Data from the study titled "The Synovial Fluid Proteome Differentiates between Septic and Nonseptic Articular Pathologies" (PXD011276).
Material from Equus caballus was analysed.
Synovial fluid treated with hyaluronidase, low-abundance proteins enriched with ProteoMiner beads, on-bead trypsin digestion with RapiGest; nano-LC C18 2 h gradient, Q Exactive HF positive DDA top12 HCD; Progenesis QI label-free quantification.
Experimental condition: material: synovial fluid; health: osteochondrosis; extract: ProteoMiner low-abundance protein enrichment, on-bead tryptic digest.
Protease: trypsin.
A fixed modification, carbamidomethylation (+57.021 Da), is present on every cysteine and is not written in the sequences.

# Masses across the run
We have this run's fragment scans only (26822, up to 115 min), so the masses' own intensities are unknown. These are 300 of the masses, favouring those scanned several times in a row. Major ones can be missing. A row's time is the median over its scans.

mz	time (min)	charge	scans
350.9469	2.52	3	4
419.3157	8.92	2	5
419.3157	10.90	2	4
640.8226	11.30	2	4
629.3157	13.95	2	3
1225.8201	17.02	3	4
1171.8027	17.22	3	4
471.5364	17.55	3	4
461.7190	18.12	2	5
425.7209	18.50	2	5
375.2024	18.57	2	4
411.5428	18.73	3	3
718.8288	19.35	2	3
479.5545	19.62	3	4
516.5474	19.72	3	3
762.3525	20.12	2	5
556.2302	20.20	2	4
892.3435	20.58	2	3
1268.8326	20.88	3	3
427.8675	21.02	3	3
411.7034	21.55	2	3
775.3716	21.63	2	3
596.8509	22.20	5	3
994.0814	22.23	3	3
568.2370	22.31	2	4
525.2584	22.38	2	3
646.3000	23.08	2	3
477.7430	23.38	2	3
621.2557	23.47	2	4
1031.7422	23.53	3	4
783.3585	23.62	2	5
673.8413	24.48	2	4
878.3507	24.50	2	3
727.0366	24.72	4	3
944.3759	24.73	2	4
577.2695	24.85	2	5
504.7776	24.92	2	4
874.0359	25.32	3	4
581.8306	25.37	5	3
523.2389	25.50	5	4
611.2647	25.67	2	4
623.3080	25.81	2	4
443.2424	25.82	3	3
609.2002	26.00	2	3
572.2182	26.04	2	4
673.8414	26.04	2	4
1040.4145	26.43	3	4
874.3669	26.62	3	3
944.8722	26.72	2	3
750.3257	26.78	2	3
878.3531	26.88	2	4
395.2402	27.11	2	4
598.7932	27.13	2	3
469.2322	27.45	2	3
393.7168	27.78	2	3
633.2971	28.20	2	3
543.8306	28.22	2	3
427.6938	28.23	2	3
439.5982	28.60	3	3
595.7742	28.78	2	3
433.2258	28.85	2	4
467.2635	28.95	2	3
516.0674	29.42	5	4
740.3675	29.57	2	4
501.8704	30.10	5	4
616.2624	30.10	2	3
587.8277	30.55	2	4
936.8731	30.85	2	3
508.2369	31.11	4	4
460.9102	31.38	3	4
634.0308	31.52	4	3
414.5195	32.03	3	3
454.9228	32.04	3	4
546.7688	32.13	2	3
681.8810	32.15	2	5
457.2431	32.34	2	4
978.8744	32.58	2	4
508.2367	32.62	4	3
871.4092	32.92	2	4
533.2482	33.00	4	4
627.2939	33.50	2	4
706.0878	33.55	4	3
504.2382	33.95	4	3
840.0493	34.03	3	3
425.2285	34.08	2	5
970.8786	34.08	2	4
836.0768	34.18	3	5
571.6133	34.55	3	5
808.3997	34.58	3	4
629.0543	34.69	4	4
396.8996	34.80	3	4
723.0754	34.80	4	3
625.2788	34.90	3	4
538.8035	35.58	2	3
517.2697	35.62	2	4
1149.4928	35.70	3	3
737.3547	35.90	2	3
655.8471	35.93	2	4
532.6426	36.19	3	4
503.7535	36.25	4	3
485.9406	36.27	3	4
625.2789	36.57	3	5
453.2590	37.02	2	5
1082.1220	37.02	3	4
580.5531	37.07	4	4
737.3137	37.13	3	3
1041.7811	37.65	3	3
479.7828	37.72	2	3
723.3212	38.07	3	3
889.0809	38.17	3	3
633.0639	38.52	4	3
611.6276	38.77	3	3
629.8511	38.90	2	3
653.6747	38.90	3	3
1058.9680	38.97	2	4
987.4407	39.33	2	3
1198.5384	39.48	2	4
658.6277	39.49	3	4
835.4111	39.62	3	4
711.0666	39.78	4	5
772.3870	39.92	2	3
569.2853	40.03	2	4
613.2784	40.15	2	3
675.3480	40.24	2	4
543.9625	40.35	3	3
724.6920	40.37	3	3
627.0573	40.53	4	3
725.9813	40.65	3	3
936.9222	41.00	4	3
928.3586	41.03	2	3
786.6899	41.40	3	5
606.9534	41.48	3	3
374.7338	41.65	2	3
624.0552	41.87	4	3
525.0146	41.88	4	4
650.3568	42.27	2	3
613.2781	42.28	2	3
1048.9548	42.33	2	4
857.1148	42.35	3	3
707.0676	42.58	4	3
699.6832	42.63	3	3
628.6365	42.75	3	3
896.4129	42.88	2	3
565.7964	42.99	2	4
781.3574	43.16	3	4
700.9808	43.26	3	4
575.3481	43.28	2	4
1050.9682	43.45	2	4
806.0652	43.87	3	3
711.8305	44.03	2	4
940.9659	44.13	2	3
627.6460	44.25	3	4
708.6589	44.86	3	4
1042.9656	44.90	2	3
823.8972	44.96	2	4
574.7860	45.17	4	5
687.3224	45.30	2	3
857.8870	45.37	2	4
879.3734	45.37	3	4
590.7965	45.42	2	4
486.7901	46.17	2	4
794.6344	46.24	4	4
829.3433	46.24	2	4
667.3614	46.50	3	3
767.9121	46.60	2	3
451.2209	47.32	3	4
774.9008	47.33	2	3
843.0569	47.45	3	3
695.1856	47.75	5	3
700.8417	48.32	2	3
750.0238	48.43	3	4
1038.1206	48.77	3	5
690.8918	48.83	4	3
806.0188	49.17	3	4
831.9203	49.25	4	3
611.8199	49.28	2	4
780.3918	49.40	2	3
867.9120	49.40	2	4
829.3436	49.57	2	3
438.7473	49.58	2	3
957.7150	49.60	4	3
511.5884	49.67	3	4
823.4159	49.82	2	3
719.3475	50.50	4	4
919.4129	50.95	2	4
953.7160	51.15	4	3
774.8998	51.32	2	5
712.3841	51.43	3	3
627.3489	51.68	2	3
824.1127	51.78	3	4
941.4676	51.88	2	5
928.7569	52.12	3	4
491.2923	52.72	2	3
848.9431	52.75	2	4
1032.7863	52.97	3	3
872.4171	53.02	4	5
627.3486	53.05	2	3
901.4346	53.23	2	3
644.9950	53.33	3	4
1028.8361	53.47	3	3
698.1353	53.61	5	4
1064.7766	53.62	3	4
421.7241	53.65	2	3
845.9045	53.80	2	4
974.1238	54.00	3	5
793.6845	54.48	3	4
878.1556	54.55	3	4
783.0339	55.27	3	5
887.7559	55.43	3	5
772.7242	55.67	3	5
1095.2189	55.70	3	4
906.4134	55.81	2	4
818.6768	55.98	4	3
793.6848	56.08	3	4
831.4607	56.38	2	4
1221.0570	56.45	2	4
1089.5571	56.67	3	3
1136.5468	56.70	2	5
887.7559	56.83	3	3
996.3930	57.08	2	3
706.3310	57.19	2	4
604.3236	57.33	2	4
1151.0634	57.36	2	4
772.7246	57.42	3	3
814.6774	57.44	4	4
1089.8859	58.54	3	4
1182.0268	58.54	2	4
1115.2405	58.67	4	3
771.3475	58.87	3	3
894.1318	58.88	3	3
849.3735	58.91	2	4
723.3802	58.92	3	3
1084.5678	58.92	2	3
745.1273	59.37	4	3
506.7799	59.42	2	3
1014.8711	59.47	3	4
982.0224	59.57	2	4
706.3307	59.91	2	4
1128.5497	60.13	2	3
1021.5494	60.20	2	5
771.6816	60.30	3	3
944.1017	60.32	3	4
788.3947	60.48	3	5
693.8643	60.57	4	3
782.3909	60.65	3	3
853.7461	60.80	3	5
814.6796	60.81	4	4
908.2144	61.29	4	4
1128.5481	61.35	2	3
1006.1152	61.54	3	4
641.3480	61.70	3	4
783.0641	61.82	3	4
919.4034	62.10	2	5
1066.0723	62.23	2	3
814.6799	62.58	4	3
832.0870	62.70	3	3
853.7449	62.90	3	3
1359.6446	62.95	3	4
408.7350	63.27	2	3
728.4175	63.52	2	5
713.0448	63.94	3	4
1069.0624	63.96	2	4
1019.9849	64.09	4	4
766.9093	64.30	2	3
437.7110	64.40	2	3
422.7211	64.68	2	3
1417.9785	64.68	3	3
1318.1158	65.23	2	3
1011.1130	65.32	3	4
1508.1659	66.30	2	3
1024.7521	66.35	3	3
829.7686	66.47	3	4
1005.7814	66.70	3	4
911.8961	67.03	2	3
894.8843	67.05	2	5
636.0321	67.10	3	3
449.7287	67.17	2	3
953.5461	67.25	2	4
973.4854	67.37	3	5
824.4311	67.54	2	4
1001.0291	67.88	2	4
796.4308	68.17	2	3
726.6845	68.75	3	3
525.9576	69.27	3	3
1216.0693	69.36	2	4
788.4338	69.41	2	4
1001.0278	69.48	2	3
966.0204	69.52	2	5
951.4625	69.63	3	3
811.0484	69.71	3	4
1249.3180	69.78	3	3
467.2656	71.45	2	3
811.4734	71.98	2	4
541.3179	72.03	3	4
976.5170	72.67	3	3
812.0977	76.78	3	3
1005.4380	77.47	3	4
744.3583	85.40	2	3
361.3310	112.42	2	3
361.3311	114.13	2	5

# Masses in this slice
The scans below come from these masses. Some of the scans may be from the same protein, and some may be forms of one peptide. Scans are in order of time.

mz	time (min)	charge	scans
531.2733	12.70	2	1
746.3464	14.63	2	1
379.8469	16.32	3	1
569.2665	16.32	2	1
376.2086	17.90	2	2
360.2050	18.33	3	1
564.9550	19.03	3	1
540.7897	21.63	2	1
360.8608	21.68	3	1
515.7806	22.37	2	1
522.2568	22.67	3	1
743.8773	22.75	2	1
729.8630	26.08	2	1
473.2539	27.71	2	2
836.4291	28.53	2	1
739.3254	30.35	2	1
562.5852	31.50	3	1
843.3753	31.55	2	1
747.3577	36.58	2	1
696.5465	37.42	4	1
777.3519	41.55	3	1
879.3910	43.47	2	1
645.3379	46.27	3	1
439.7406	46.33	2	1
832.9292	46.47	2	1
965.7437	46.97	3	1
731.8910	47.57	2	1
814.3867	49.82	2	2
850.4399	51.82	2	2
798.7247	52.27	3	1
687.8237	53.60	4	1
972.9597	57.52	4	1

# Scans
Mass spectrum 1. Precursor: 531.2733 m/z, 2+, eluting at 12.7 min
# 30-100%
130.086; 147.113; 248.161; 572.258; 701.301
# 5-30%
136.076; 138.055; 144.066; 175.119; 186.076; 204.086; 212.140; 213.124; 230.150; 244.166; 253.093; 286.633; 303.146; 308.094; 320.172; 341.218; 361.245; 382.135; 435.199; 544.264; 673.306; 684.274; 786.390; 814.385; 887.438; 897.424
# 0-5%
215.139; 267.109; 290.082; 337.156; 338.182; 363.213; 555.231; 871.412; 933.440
Peptide: YRDHEITK
Confidence: very high, 99%
Protein: Kallikrein B1 (KLKB1, A0A9L0S4R5)
What each peak is: y1-17 at 130.086; imm Y at 136.076; y1 at 147.113; IT internal at 215.139; y2-18 at 230.150; y2 at 248.161; DH internal at 253.093; HE internal at 267.109; b4(2+) at 286.633; b2-17 at 303.146; b2 at 320.172; y3 at 361.245; DHE internal at 382.135; b3 at 435.199; a4 at 544.264; b4-17 at 555.231; b4 at 572.258; a5 at 673.306; b5-17 at 684.274; b5 at 701.301; a6 at 786.390; b6 at 814.385; b7-18 at 897.424

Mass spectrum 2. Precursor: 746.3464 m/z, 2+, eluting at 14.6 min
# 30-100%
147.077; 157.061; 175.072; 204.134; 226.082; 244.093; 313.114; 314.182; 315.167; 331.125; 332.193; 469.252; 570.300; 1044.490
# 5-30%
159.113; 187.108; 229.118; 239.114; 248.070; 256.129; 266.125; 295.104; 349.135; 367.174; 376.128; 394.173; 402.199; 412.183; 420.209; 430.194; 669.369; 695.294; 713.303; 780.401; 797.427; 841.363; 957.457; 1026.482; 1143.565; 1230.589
Peptide: SSSSVSCQVTHQGK
Confidence: very high, 99%
Protein: Immmunoglobulin lambda light chain variable region (IGL, A0A0A1E981)
What each peak is: a2 at 147.077; b2-18 at 157.061; b2 at 175.072; y2-17 at 187.108; y2 at 204.134; TH internal at 239.114; b3-18 at 244.093; SC internal at 248.070; HQ internal at 266.125; y3-18 at 314.182; y3-17 at 315.167; b4-18 at 331.125; y3 at 332.193; b4 at 349.135; THQ internal at 367.174; SCQ internal at 376.128; b5-18 at 430.194; y4 at 469.252; y5 at 570.300; y6 at 669.369; y7-17 at 780.401; y7 at 797.427; y8 at 957.457; y9-18 at 1026.482; y9 at 1044.490; y10 at 1143.565; y11 at 1230.589

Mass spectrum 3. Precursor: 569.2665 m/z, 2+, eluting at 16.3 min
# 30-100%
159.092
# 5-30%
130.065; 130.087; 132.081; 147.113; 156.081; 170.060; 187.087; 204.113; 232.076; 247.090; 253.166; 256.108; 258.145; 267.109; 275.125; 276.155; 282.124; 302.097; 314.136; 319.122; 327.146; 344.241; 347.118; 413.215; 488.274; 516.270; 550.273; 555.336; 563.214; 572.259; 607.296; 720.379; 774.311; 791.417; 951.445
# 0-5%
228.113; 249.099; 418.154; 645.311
Peptide: WCAIGHHEK
Confidence: very high, 99%
Protein: Serotransferrin (TF, P27425)
What each peak is: y1-17 at 130.087; y1 at 147.113; imm W at 159.092; CA internal at 232.076; HE-18 internal at 249.099; y2-18 at 258.145; HE internal at 267.109; HH internal at 275.125; y2 at 276.155; a2 at 319.122; b2 at 347.118; y3 at 413.215; b3 at 418.154; y4 at 550.273; y5 at 607.296; y6 at 720.379; y7 at 791.417; y8 at 951.445

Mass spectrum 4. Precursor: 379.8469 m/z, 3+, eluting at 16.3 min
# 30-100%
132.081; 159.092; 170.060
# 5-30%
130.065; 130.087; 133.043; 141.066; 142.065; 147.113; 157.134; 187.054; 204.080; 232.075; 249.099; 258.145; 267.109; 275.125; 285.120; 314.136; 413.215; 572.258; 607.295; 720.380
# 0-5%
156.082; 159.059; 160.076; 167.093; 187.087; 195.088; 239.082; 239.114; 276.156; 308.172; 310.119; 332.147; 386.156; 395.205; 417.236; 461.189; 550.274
Same neutral mass as scan 3, in a different charge state and at about the same time. Recurring here: scan 3's y1, y2, y3, y4, y5 and y6.
Peptide: WCAIGHHEK
Confidence: very high, 99%
Protein: Serotransferrin (TF, P27425)
What each peak is: y1-17 at 130.087; imm C(cam) at 133.043; y1 at 147.113; imm W at 159.092; y2-18 at 258.145; y2 at 276.156; IGH internal at 308.172; GHH internal at 332.147; y3-18 at 395.205; y3 at 413.215; GHHE internal at 461.189; y4 at 550.274; y5 at 607.295; y6 at 720.380

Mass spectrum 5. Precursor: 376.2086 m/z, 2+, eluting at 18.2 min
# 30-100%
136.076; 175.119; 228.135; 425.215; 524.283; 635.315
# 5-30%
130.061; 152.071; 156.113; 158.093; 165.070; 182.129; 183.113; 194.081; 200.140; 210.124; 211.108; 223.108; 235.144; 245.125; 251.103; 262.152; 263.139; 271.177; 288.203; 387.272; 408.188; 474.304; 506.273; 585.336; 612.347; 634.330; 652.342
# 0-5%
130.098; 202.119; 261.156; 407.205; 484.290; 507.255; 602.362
Peptide: no peptide assigned

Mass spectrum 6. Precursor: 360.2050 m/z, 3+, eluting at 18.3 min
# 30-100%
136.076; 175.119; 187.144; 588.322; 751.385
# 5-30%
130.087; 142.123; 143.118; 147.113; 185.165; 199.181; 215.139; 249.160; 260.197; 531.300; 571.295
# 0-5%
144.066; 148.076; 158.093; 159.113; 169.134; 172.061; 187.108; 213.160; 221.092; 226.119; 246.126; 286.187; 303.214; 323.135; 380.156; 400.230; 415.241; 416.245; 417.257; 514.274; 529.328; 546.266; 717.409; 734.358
Peptide: TLIYGNNKR
Confidence: very high, 99%
Protein: Immmunoglobulin lambda light chain variable region (IGL, A0A0A1E981)
What each peak is: imm Y at 136.076; y1-17 at 158.093; y1 at 175.119; a2 at 187.144; b2 at 215.139; YG internal at 221.092; y2-17 at 286.187; y2 at 303.214; y3-17 at 400.230; y3 at 417.257; y4-17 at 514.274; y4 at 531.300; y5-17 at 571.295; y5 at 588.322; y6-17 at 734.358; y6 at 751.385

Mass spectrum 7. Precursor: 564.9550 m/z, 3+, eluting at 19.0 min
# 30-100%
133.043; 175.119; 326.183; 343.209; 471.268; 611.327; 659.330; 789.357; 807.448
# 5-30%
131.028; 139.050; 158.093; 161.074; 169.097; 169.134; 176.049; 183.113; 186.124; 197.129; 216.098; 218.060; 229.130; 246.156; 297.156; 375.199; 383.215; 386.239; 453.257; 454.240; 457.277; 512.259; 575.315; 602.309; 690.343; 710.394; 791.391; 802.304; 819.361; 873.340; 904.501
Peptide: KGTVACGDPPVVEHAR
Confidence: very high, 99%
Protein: Aggrecan core protein (ACAN, F7C3C6)
What each peak is: imm C(cam) at 133.043; y1-17 at 158.093; b2-17 at 169.097; PV-28 internal at 169.134; y1 at 175.119; b2 at 186.124; PV internal at 197.129; CG internal at 218.060; y2-17 at 229.130; y2 at 246.156; y3 at 383.215; b4 at 386.239; b5 at 457.277; y4 at 512.259; y5 at 611.327; y6 at 710.394; b8 at 789.357; y7 at 807.448; y8 at 904.501

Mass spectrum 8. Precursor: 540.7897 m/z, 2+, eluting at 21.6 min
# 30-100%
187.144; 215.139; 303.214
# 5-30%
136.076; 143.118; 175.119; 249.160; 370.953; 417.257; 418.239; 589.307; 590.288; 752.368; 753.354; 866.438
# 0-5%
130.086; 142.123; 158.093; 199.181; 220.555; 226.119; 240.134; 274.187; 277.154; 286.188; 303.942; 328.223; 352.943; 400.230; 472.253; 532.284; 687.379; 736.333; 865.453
Peptide: TLIYGDDKR
Confidence: very high, 99%
Protein: Immmunoglobulin lambda light chain variable region (IGL, A0A0A1E981) (or a close relative)
What each peak is: imm Y at 136.076; y1-17 at 158.093; y1 at 175.119; a2 at 187.144; b2 at 215.139; IY-28 internal at 249.160; IY internal at 277.154; y2-17 at 286.188; y2 at 303.214; b3 at 328.223; y3-18 at 400.230; y3 at 418.239; y5 at 590.288; y6-17 at 736.333; y6 at 753.354; y7 at 866.438

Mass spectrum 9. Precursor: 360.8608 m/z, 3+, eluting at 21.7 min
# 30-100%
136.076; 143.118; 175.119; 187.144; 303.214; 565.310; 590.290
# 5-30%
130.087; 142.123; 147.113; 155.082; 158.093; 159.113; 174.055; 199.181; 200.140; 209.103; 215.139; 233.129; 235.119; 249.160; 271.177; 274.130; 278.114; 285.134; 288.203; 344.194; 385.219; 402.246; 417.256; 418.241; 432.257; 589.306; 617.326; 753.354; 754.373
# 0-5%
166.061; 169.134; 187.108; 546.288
The same neutral mass as scan 8, in a different charge state and at about the same time. Shared peaks include that scan's b2, y1, y2, y3, y5 and y6.
Peptide: TLIYGDDKR
Confidence: very high, 99%
Protein: Immmunoglobulin lambda light chain variable region (IGL, A0A0A1E981) (or a close relative)
What each peak is: imm Y at 136.076; y1-17 at 158.093; y1 at 175.119; a2 at 187.144; b2 at 215.139; y2 at 303.214; y3 at 418.241; y5 at 590.290; y6 at 753.354

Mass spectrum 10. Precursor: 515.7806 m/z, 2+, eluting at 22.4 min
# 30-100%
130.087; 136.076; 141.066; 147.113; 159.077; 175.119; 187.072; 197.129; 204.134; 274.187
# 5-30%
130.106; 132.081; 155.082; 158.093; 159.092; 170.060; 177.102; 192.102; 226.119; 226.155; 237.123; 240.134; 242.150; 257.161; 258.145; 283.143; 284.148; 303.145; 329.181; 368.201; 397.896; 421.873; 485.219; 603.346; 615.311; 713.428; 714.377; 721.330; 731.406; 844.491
Peptide: GEIQNTLQK
Confidence: very high, 99%
Protein: Kallikrein B1 (KLKB1, A0A9L0S4R5)
What each peak is: y1-17 at 130.087; y1 at 147.113; a2 at 159.077; b2 at 187.072; y2-18 at 257.161; y2-17 at 258.145; NTL internal at 329.181; y5 at 603.346; y6-17 at 714.377; y6 at 731.406; y7 at 844.491

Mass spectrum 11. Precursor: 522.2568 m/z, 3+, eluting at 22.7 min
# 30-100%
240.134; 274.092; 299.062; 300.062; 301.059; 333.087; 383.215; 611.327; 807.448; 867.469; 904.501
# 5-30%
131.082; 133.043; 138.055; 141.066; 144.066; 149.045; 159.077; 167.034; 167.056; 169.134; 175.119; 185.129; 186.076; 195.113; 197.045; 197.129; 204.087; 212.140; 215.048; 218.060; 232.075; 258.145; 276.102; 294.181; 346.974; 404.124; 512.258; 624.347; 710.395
Against scan 7, the neutral mass is about 128.09 Da lighter. Recurring here: that scan's y1, y3, y4, y5, y6, y7 and y8. Moved by the same mass: scan 7's b4 to 258.145 (b3 here).
Peptide: GTVACGDPPVVEHAR
Confidence: very high, 99%
Protein: Aggrecan core protein (ACAN, F7C3C6)
What each peak is: a2 at 131.082; imm C(cam) at 133.043; b2-18 at 141.066; b2 at 159.077; PV-28 internal at 169.134; y1 at 175.119; PP internal at 195.113; PV internal at 197.129; CG internal at 218.060; AC internal at 232.075; b3-18 at 240.134; b3 at 258.145; PPV internal at 294.181; CGD internal at 333.087; y3 at 383.215; ACGD internal at 404.124; y4 at 512.258; y5 at 611.327; y6 at 710.395; y7 at 807.448; y8 at 904.501

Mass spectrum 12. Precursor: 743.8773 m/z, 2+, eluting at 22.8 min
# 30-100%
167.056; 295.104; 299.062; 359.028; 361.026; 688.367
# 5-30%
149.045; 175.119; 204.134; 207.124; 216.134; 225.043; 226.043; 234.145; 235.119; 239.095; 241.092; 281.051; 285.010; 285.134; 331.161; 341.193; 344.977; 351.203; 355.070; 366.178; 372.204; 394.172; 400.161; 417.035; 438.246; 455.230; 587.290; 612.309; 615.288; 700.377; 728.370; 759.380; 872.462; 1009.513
Peptide: SKDFHLFSSPHGK
Confidence: very high, 99%
Protein: Serotransferrin (TF, P27425)
What each peak is: y2 at 204.134; b2 at 216.134; b3 at 331.161; y3 at 341.193; y4 at 438.246; a5 at 587.290; y6 at 612.309; b5 at 615.288; a6 at 700.377; b6 at 728.370; y7 at 759.380; y8 at 872.462; y9 at 1009.513

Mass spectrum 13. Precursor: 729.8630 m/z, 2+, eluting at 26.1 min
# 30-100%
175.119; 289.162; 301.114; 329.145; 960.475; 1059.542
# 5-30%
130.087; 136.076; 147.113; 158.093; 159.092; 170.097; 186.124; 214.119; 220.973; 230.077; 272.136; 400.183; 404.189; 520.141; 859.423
Peptide: VNDAVTTD[-18.0106]GVQTTR
Confidence: very low, 10%
Lower-ranked matches: VNDAVTTDGVQT[-18.0106]TR (very low, 10%); VNDAVTTDGVQTT[-18.0106]R (very low, 10%); VNDAVTT[-18.0106]DGVQTTR (very low, 10%)
Too few site-determining ions to place the modification firmly.
Protein: a variant or close relative of Immmunoglobulin lambda light chain variable region (IGL, A0A0A1E981), if the peptide is right
What each peak is (top candidate): y1-17 at 158.093; y1 at 175.119; a2 at 186.124; b2 at 214.119; ND internal at 230.077; NDA internal at 301.114; b3 at 329.145; b4 at 400.183; y8 at 859.423; y9 at 960.475; y10 at 1059.542

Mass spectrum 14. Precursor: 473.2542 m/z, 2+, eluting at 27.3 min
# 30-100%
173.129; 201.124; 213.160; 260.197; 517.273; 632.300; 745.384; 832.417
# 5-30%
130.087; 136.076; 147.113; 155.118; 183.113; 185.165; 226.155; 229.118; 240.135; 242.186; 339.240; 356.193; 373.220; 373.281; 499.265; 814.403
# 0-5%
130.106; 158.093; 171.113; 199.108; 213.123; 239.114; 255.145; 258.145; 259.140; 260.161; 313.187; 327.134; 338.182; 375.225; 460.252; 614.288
Peptide: LSLDGSPTR
Confidence: very high, 99%
Protein: Kallikrein B1 (KLKB1, A0A9L0S4R5)
What each peak is: y1-17 at 158.093; PT-28 internal at 171.113; a2 at 173.129; b2-18 at 183.113; PT internal at 199.108; b2 at 201.124; LD internal at 229.118; y5(2+) at 259.140; y3-17 at 356.193; y3 at 373.220; y4 at 460.252; y5-18 at 499.265; y5 at 517.273; y6-18 at 614.288; y6 at 632.300; y7 at 745.384; y8-18 at 814.403; y8 at 832.417

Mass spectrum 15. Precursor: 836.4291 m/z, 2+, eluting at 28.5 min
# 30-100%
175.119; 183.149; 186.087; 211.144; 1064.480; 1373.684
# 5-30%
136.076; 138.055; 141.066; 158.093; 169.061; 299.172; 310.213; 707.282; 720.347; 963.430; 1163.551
Peptide: ANLPLVTNEECQKR
Confidence: very high, 99%
Protein: Kallikrein B1 (KLKB1, A0A9L0S4R5)
What each peak is: a2 at 158.093; b2-17 at 169.061; y1 at 175.119; LP-28 internal at 183.149; b2 at 186.087; LP internal at 211.144; b3 at 299.172; PLV internal at 310.213; y5 at 720.347; y7 at 963.430; y8 at 1064.480; y9 at 1163.551; y11 at 1373.684

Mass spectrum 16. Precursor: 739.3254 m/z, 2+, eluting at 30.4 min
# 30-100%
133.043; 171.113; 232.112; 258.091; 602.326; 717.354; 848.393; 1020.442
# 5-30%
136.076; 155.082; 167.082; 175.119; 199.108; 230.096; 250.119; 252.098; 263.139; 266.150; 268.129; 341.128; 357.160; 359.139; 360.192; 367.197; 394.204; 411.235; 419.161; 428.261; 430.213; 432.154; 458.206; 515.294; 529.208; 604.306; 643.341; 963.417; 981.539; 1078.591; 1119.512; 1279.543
Peptide: TPCVGDMDSSPGVR
Confidence: very high, 99%
Protein: Aggrecan core protein (ACAN, F7C3C6)
What each peak is: imm C(cam) at 133.043; PG internal at 155.082; a2 at 171.113; y1 at 175.119; b2 at 199.108; PC-28 internal at 230.096; PC internal at 258.091; b3-18 at 341.128; PCV internal at 357.160; b3 at 359.139; y4-17 at 411.235; y4 at 428.261; a4 at 430.213; CVGD internal at 432.154; b4 at 458.206; y5 at 515.294; PCVGD internal at 529.208; y6 at 602.326; y7 at 717.354; y8 at 848.393; y9 at 963.417; y10 at 1020.442; y11 at 1119.512; y12 at 1279.543

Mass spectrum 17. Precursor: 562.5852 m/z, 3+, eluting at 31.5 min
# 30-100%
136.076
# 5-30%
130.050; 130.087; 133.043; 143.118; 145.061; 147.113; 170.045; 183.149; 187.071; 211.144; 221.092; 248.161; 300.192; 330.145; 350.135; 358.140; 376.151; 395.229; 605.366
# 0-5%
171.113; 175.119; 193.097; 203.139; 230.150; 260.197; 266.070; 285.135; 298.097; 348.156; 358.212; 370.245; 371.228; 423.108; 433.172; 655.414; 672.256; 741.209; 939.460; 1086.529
Peptide: SGGTCHFSSCPLFTK
Confidence: very high, 99%
Protein: Beta-defensin 1 (DEFB1, A0A3Q2KP77)
What each peak is: y1-17 at 130.087; imm C(cam) at 133.043; b2 at 145.061; y1 at 147.113; y2-18 at 230.150; y2 at 248.161; PLF internal at 358.212; y3 at 395.229; y5 at 605.366; y8 at 939.460; y9 at 1086.529

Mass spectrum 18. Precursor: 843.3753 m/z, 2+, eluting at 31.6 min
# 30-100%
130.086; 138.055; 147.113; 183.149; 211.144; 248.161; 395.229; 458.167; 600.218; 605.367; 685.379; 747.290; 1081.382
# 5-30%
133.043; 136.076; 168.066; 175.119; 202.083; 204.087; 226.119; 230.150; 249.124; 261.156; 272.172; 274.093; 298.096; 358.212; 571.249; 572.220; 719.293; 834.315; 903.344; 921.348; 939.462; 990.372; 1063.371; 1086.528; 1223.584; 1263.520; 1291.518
Same neutral mass as scan 17, in a different charge state and at about the same time. The peaks in common include scan 17's y1, y2, y3, y5, y8 and y9.
Peptide: SGGTCHFSSCPLFTK
Confidence: very high, 99%
Protein: Beta-defensin 1 (DEFB1, A0A3Q2KP77)
What each peak is: y1-17 at 130.086; imm C(cam) at 133.043; y1 at 147.113; PL-28 internal at 183.149; b3 at 202.083; PL internal at 211.144; y2-18 at 230.150; y2 at 248.161; FT internal at 249.124; CH internal at 298.096; PLF internal at 358.212; y3 at 395.229; a6 at 572.220; b6 at 600.218; y5 at 605.367; a7 at 719.293; b7 at 747.290; b8 at 834.315; b9-18 at 903.344; b9 at 921.348; y8 at 939.462; b10-18 at 1063.371; b10 at 1081.382; y9 at 1086.528; y10 at 1223.584; a12 at 1263.520; b12 at 1291.518

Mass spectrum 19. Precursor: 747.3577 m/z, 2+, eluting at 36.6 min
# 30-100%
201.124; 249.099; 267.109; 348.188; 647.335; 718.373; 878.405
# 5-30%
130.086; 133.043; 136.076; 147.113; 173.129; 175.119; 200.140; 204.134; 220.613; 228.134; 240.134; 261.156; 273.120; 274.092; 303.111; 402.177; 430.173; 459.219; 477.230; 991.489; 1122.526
Peptide: VTGNMLCAGLESGGK
Confidence: very high, 99%
Protein: Complement C1s subcomponent (MASP2, F6YAM5)
What each peak is: y1-17 at 130.086; imm C(cam) at 133.043; y1 at 147.113; a2 at 173.129; b2 at 201.124; y2 at 204.134; b3-18 at 240.134; y3 at 261.156; TGN internal at 273.120; GNM internal at 303.111; y4 at 348.188; LCAG internal at 402.177; y5-18 at 459.219; y5 at 477.230; y7 at 647.335; y8 at 718.373; y9 at 878.405; y10 at 991.489; y11 at 1122.526

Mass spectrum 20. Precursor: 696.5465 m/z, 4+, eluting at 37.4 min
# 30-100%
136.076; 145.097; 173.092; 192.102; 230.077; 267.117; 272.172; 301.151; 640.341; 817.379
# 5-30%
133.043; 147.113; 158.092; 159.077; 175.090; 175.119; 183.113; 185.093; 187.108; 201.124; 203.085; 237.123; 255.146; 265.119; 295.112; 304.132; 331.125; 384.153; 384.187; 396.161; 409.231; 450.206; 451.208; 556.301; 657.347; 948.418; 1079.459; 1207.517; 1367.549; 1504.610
Peptide: GGDVTAMYTPSAQHCQMMCTFHPR
Confidence: very high, 99%
Protein: Kallikrein B1 (KLKB1, A0A9L0S4R5)
What each peak is: imm C(cam) at 133.043; imm Y at 136.076; TA-28 internal at 145.097; y1-17 at 158.092; SA internal at 159.077; TA internal at 173.092; AM-28 internal at 175.090; y1 at 175.119; VT-18 internal at 183.113; PS internal at 185.093; VT internal at 201.124; AM internal at 203.085; b3 at 230.077; YT-28 internal at 237.123; y2-17 at 255.146; YT internal at 265.119; MY-28 internal at 267.117; y2 at 272.172; MY internal at 295.112; TAM internal at 304.132; PSAQ internal at 384.187; MYT internal at 396.161; y3 at 409.231; y4 at 556.301; y5 at 657.347; y6 at 817.379; y7 at 948.418; y8 at 1079.459; y9 at 1207.517; y10 at 1367.549; y11 at 1504.610

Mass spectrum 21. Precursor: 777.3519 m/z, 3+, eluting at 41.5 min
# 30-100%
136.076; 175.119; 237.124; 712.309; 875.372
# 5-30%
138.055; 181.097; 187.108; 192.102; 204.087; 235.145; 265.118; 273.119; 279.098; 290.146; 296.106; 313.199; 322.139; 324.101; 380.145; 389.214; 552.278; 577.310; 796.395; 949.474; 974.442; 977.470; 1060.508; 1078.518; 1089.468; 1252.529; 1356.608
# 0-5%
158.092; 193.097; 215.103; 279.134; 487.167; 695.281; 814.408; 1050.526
Peptide: TYGVRPSSETYDVYCYVDR
Confidence: very high, 99%
Protein: Aggrecan core protein (ACAN, F7C3C6)
What each peak is: imm Y at 136.076; y1-17 at 158.092; y1 at 175.119; DV-28 internal at 187.108; DV internal at 215.103; a2 at 237.124; b2 at 265.118; y2-17 at 273.119; YD internal at 279.098; y2 at 290.146; YC-28 internal at 296.106; GVR internal at 313.199; b3 at 322.139; YC internal at 324.101; TYD internal at 380.145; y3 at 389.214; YCY internal at 487.167; y4 at 552.278; b5 at 577.310; y5-17 at 695.281; y5 at 712.309; y6 at 875.372; a9 at 949.474; y7 at 974.442; b9 at 977.470; a10 at 1050.526; b10-18 at 1060.508; b10 at 1078.518; y8 at 1089.468; y9 at 1252.529; b12 at 1356.608

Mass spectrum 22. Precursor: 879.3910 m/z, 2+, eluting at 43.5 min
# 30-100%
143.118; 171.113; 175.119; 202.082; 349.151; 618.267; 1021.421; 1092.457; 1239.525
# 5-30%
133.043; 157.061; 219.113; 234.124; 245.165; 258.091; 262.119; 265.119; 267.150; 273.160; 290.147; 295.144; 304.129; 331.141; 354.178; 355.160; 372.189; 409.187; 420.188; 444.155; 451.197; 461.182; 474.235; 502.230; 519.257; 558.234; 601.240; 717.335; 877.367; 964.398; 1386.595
Peptide: AVSNFFAGSCVPCADR
Confidence: very high, 99%
Protein: Serotransferrin (TF, P27425)
What each peak is: imm C(cam) at 133.043; a2 at 143.118; b2 at 171.113; y1 at 175.119; SN internal at 202.082; FA internal at 219.113; NF-28 internal at 234.124; PC internal at 258.091; NF internal at 262.119; FF-28 internal at 267.150; y2 at 290.147; FF internal at 295.144; SNF-18 internal at 331.141; SNF internal at 349.151; b4-18 at 354.178; b4-17 at 355.160; b4 at 372.189; NFF internal at 409.187; PCAD internal at 444.155; b5-17 at 502.230; b5 at 519.257; y5-17 at 601.240; y5 at 618.267; y6 at 717.335; y7 at 877.367; y8 at 964.398; y9 at 1021.421; y10 at 1092.457; y11 at 1239.525; y12 at 1386.595

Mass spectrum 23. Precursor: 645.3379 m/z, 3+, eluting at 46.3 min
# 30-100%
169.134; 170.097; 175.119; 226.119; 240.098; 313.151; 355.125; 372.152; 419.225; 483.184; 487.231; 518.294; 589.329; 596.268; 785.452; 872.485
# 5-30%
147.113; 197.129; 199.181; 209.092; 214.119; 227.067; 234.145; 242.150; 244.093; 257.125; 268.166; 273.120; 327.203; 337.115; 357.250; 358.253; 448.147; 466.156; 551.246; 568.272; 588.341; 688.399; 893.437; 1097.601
Peptide: no reliable match

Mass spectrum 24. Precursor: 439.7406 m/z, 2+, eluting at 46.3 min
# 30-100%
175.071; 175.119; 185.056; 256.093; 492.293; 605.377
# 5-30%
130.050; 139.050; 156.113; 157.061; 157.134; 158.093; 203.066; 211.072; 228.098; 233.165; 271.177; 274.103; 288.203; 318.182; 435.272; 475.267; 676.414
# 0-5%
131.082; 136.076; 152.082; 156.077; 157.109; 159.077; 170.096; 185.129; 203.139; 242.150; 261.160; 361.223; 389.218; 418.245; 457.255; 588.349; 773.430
Peptide: DSALGFLR
Confidence: very high, 99%
Protein: Serotransferrin (TF, P27425)
What each peak is: SA-28 internal at 131.082; y1-18 at 157.109; AL-28 internal at 157.134; y1-17 at 158.093; SA internal at 159.077; a2 at 175.071; y1 at 175.119; b2-18 at 185.056; AL internal at 185.129; b2 at 203.066; FL-28 internal at 233.165; ALG internal at 242.150; b3-18 at 256.093; FL internal at 261.160; y2-17 at 271.177; b3 at 274.103; y2 at 288.203; LGF internal at 318.182; ALGF internal at 389.218; y3-17 at 418.245; y3 at 435.272; y4-17 at 475.267; y4 at 492.293; y5-17 at 588.349; y5 at 605.377; y6 at 676.414

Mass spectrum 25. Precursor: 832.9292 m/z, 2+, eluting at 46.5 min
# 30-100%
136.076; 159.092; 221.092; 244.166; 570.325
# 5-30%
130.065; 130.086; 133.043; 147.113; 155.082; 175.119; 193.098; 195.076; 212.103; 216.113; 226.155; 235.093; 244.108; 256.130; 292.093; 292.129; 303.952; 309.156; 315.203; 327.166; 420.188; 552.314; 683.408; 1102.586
Peptide: GYVGWYQQIPGTAPK
Confidence: very high, 99%
Protein: a variant or close relative of Immmunoglobulin lambda light chain variable region (IGL, A0A0A1E981)
What each peak is: y1-17 at 130.086; imm Y at 136.076; y1 at 147.113; PG internal at 155.082; imm W at 159.092; a2 at 193.098; GW-28 internal at 216.113; b2 at 221.092; y2-18 at 226.155; GW internal at 244.108; y2 at 244.166; PGT internal at 256.130; YQ internal at 292.129; y3 at 315.203; PGTA internal at 327.166; YQQ internal at 420.188; y6-18 at 552.314; y6 at 570.325; y7 at 683.408; y10 at 1102.586

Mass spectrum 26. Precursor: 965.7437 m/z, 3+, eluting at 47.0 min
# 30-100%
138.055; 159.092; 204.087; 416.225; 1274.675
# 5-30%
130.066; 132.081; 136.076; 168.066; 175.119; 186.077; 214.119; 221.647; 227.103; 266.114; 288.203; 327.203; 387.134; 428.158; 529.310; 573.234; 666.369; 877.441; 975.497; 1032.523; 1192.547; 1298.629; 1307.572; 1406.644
Peptide: DGSWDQPMPECSVVDCGPPDHLPSGR
Confidence: high, 90%
Protein: Complement C1s subcomponent (MASP2, F6YAM5)
What each peak is: imm W at 159.092; y1 at 175.119; PEC internal at 387.134; y4 at 416.225; b4-18 at 428.158; y5 at 529.310; PECSV internal at 573.234; y6 at 666.369; y9 at 975.497; y10 at 1032.523; y11 at 1192.547; y12 at 1307.572; y13 at 1406.644

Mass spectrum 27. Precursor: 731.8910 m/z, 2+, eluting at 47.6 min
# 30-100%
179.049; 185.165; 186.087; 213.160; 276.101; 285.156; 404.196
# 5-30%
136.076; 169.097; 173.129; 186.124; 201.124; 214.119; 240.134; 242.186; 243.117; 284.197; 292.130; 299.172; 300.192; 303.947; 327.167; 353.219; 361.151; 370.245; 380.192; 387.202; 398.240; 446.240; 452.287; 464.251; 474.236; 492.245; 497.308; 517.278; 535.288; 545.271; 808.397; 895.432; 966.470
Peptide: VLANVASGFSLKPC
Confidence: very high, 99%
Protein: Kallikrein B1 (KLKB1, A0A9L0S4R5)
What each peak is: SL-28 internal at 173.129; y1 at 179.049; a2 at 185.165; AN internal at 186.087; NV-28 internal at 186.124; SL internal at 201.124; b2 at 213.160; NV internal at 214.119; LK internal at 242.186; y2 at 276.101; b3 at 284.197; ANV internal at 285.156; SGF internal at 292.130; LAN internal at 299.172; a4 at 370.245; b4 at 398.240; y3 at 404.196; b5 at 497.308; y4 at 517.278; y7 at 808.397; y8 at 895.432; y9 at 966.470

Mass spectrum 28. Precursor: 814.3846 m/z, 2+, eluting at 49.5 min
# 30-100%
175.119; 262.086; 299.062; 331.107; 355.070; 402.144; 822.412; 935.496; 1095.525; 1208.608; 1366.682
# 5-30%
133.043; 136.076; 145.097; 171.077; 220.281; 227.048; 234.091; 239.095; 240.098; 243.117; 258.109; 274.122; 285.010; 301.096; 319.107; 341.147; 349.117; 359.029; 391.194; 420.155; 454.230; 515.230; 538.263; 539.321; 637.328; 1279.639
Peptide: TCSALCLGQVFTDR
Confidence: very high, 99%
Protein: Complement C1s subcomponent (MASP2, F6YAM5)
What each peak is: imm C(cam) at 133.043; y1 at 175.119; a2 at 234.091; b2 at 262.086; LC internal at 274.122; CSA-18 internal at 301.096; CSA internal at 319.107; b3-18 at 331.107; b3 at 349.117; y3 at 391.194; b4-18 at 402.144; b4 at 420.155; b5-18 at 515.230; y4 at 538.263; y5 at 637.328; y7 at 822.412; y8 at 935.496; y9 at 1095.525; y10 at 1208.608; y11 at 1279.639; y12 at 1366.682

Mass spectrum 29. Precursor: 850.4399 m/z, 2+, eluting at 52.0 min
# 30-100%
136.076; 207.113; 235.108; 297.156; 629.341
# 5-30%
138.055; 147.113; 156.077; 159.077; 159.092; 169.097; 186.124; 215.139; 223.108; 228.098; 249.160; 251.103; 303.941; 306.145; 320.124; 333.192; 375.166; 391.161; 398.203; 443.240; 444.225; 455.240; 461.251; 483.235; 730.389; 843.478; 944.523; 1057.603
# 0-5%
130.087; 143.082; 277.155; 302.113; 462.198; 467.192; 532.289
Peptide: YAASSYLTLTPAQWK
Confidence: very high, 99%
Protein: a variant or close relative of Immmunoglobulin lambda light chain variable region (IGL, A0A0A1E981)
What each peak is: y1-17 at 130.087; imm Y at 136.076; AA internal at 143.082; y1 at 147.113; AS internal at 159.077; imm W at 159.092; PA internal at 169.097; a2 at 207.113; LT internal at 215.139; SY-28 internal at 223.108; b2 at 235.108; YL-28 internal at 249.160; SY internal at 251.103; YL internal at 277.155; PAQ internal at 297.156; b3 at 306.145; y2 at 333.192; b4-18 at 375.166; TPAQ internal at 398.203; y3-18 at 443.240; y3-17 at 444.225; y3 at 461.251; b5-18 at 462.198; PAQW internal at 483.235; y4 at 532.289; y5 at 629.341; y6 at 730.389; y7 at 843.478; y8 at 944.523; y9 at 1057.603

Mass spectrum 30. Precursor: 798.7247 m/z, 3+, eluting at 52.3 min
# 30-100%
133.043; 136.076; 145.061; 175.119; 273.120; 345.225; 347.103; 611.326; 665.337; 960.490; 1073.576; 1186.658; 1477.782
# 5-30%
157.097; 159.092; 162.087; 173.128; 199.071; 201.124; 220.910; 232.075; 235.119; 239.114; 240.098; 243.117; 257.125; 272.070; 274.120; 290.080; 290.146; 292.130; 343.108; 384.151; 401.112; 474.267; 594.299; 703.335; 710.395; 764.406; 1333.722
Peptide: SGQQACEGVGSFLLYSVHEGIR
Confidence: very high, 99%
Protein: Prolow-density lipoprotein receptor-related protein 1 (LRP1, F6PMY4)
What each peak is: imm C(cam) at 133.043; imm Y at 136.076; b2 at 145.061; GV internal at 157.097; y1 at 175.119; AC internal at 232.075; QQ internal at 257.125; CE-18 internal at 272.070; b3 at 273.120; GSF-18 internal at 274.120; CE internal at 290.080; GSF internal at 292.130; y3 at 345.225; CEG internal at 347.103; b4-17 at 384.151; y4 at 474.267; y5-17 at 594.299; y5 at 611.326; y6 at 710.395; y8 at 960.490; y9 at 1073.576; y10 at 1186.658; y11 at 1333.722; y13 at 1477.782

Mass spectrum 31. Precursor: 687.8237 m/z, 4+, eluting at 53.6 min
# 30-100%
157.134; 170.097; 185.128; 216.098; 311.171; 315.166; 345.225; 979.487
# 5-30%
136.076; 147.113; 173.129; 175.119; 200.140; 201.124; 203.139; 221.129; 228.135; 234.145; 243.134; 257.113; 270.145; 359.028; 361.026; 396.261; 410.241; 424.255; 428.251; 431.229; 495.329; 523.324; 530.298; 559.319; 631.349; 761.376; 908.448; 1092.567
Peptide: ALSQIGCHMDMFQHLAFSDVDVAR
Confidence: high, 90%
Protein: Kallikrein B1 (KLKB1, A0A9L0S4R5)
What each peak is: a2 at 157.134; y1 at 175.119; b2 at 185.128; y3 at 345.225; y5 at 559.319; y7 at 761.376; y8 at 908.448; y9 at 979.487; y10 at 1092.567

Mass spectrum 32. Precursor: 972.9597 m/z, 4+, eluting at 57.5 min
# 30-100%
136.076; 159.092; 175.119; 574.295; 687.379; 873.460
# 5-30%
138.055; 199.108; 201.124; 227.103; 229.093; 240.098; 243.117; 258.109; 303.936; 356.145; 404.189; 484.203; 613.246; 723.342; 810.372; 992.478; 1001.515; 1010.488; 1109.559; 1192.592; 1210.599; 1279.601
Peptide: EQQSHLSSIVTPEEQEFVNNNAQDYQWIGLNDR
Confidence: high, 90%
Protein: Aggrecan core protein (ACAN, F7C3C6)
What each peak is: imm Y at 136.076; imm W at 159.092; y1 at 175.119; TP internal at 199.108; LS internal at 201.124; PE internal at 227.103; NN internal at 229.093; b2-18 at 240.098; b2 at 258.109; PEE internal at 356.145; y3 at 404.189; PEEQ internal at 484.203; y5 at 574.295; PEEQE internal at 613.246; y6 at 687.379; b6 at 723.342; b7 at 810.372; y7 at 873.460; b9-18 at 992.478; y8 at 1001.515; b9 at 1010.488; b10 at 1109.559; b11-18 at 1192.592; b11 at 1210.599; y10 at 1279.601

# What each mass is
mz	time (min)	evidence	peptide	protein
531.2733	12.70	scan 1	YRDHEITK	KLKB1
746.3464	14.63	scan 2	SSSSVSCQVTHQGK	IGL
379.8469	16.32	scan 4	WCAIGHHEK	TF
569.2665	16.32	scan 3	WCAIGHHEK	TF
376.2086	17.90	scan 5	not assigned	-
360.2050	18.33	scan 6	TLIYGNNKR	IGL
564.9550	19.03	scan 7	KGTVACGDPPVVEHAR	ACAN
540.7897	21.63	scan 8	TLIYGDDKR	IGL (or a close relative)
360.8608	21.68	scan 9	TLIYGDDKR	IGL (or a close relative)
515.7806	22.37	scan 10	GEIQNTLQK	KLKB1
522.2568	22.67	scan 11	GTVACGDPPVVEHAR	ACAN
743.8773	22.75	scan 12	SKDFHLFSSPHGK	TF
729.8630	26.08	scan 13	VNDAVTTD[-18.0106]GVQTTR (only a guess)	a variant or close relative of IGL, if the peptide is right
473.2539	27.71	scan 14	LSLDGSPTR	KLKB1
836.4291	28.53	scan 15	ANLPLVTNEECQKR	KLKB1
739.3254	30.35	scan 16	TPCVGDMDSSPGVR	ACAN
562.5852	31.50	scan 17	SGGTCHFSSCPLFTK	DEFB1
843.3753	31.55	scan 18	SGGTCHFSSCPLFTK	DEFB1
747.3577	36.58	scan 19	VTGNMLCAGLESGGK	MASP2
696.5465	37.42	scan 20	GGDVTAMYTPSAQHCQMMCTFHPR	KLKB1
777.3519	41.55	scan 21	TYGVRPSSETYDVYCYVDR	ACAN
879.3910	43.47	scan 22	AVSNFFAGSCVPCADR	TF
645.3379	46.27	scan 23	not assigned	-
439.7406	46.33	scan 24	DSALGFLR	TF
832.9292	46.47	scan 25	GYVGWYQQIPGTAPK	a variant or close relative of IGL
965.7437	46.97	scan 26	DGSWDQPMPECSVVDCGPPDHLPSGR	MASP2
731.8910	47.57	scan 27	VLANVASGFSLKPC	KLKB1
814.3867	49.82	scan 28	TCSALCLGQVFTDR	MASP2
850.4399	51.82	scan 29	YAASSYLTLTPAQWK	a variant or close relative of IGL
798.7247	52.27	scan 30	SGQQACEGVGSFLLYSVHEGIR	LRP1
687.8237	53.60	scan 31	ALSQIGCHMDMFQHLAFSDVDVAR	KLKB1
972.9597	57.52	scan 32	EQQSHLSSIVTPEEQEFVNNNAQDYQWIGLNDR	ACAN

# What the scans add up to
- Scans 1, 10, 14, 15, 20, 27 and 31: 7 peptides of Kallikrein B1 (KLKB1, A0A9L0S4R5). These scans cover residues 33-56, 181-218, 351-359 and 529-559 of its 637 residues.
- Scans 2, 6, 8, 9, 25 and 29: 5 peptides of Immmunoglobulin lambda light chain variable region (IGL, A0A0A1E981) or of its close relatives. Scan 13 may belong here too.
- Scans 3, 4, 12, 22 and 24: 4 peptides of Serotransferrin (TF, P27425). These scans cover residues 165-180, 300-312, 318-325 and 365-373 of its 706 residues.
- Scans 7, 11, 16, 21 and 32: 5 peptides of Aggrecan core protein (ACAN, F7C3C6). These scans cover residues 549-581, 2485-2517 and 2577-2592 of its 2665 residues.
- Scans 19, 26 and 28: 3 peptides of Complement C1s subcomponent (MASP2, F6YAM5). These scans cover residues 179-192, 352-377 and 613-627 of its 687 residues.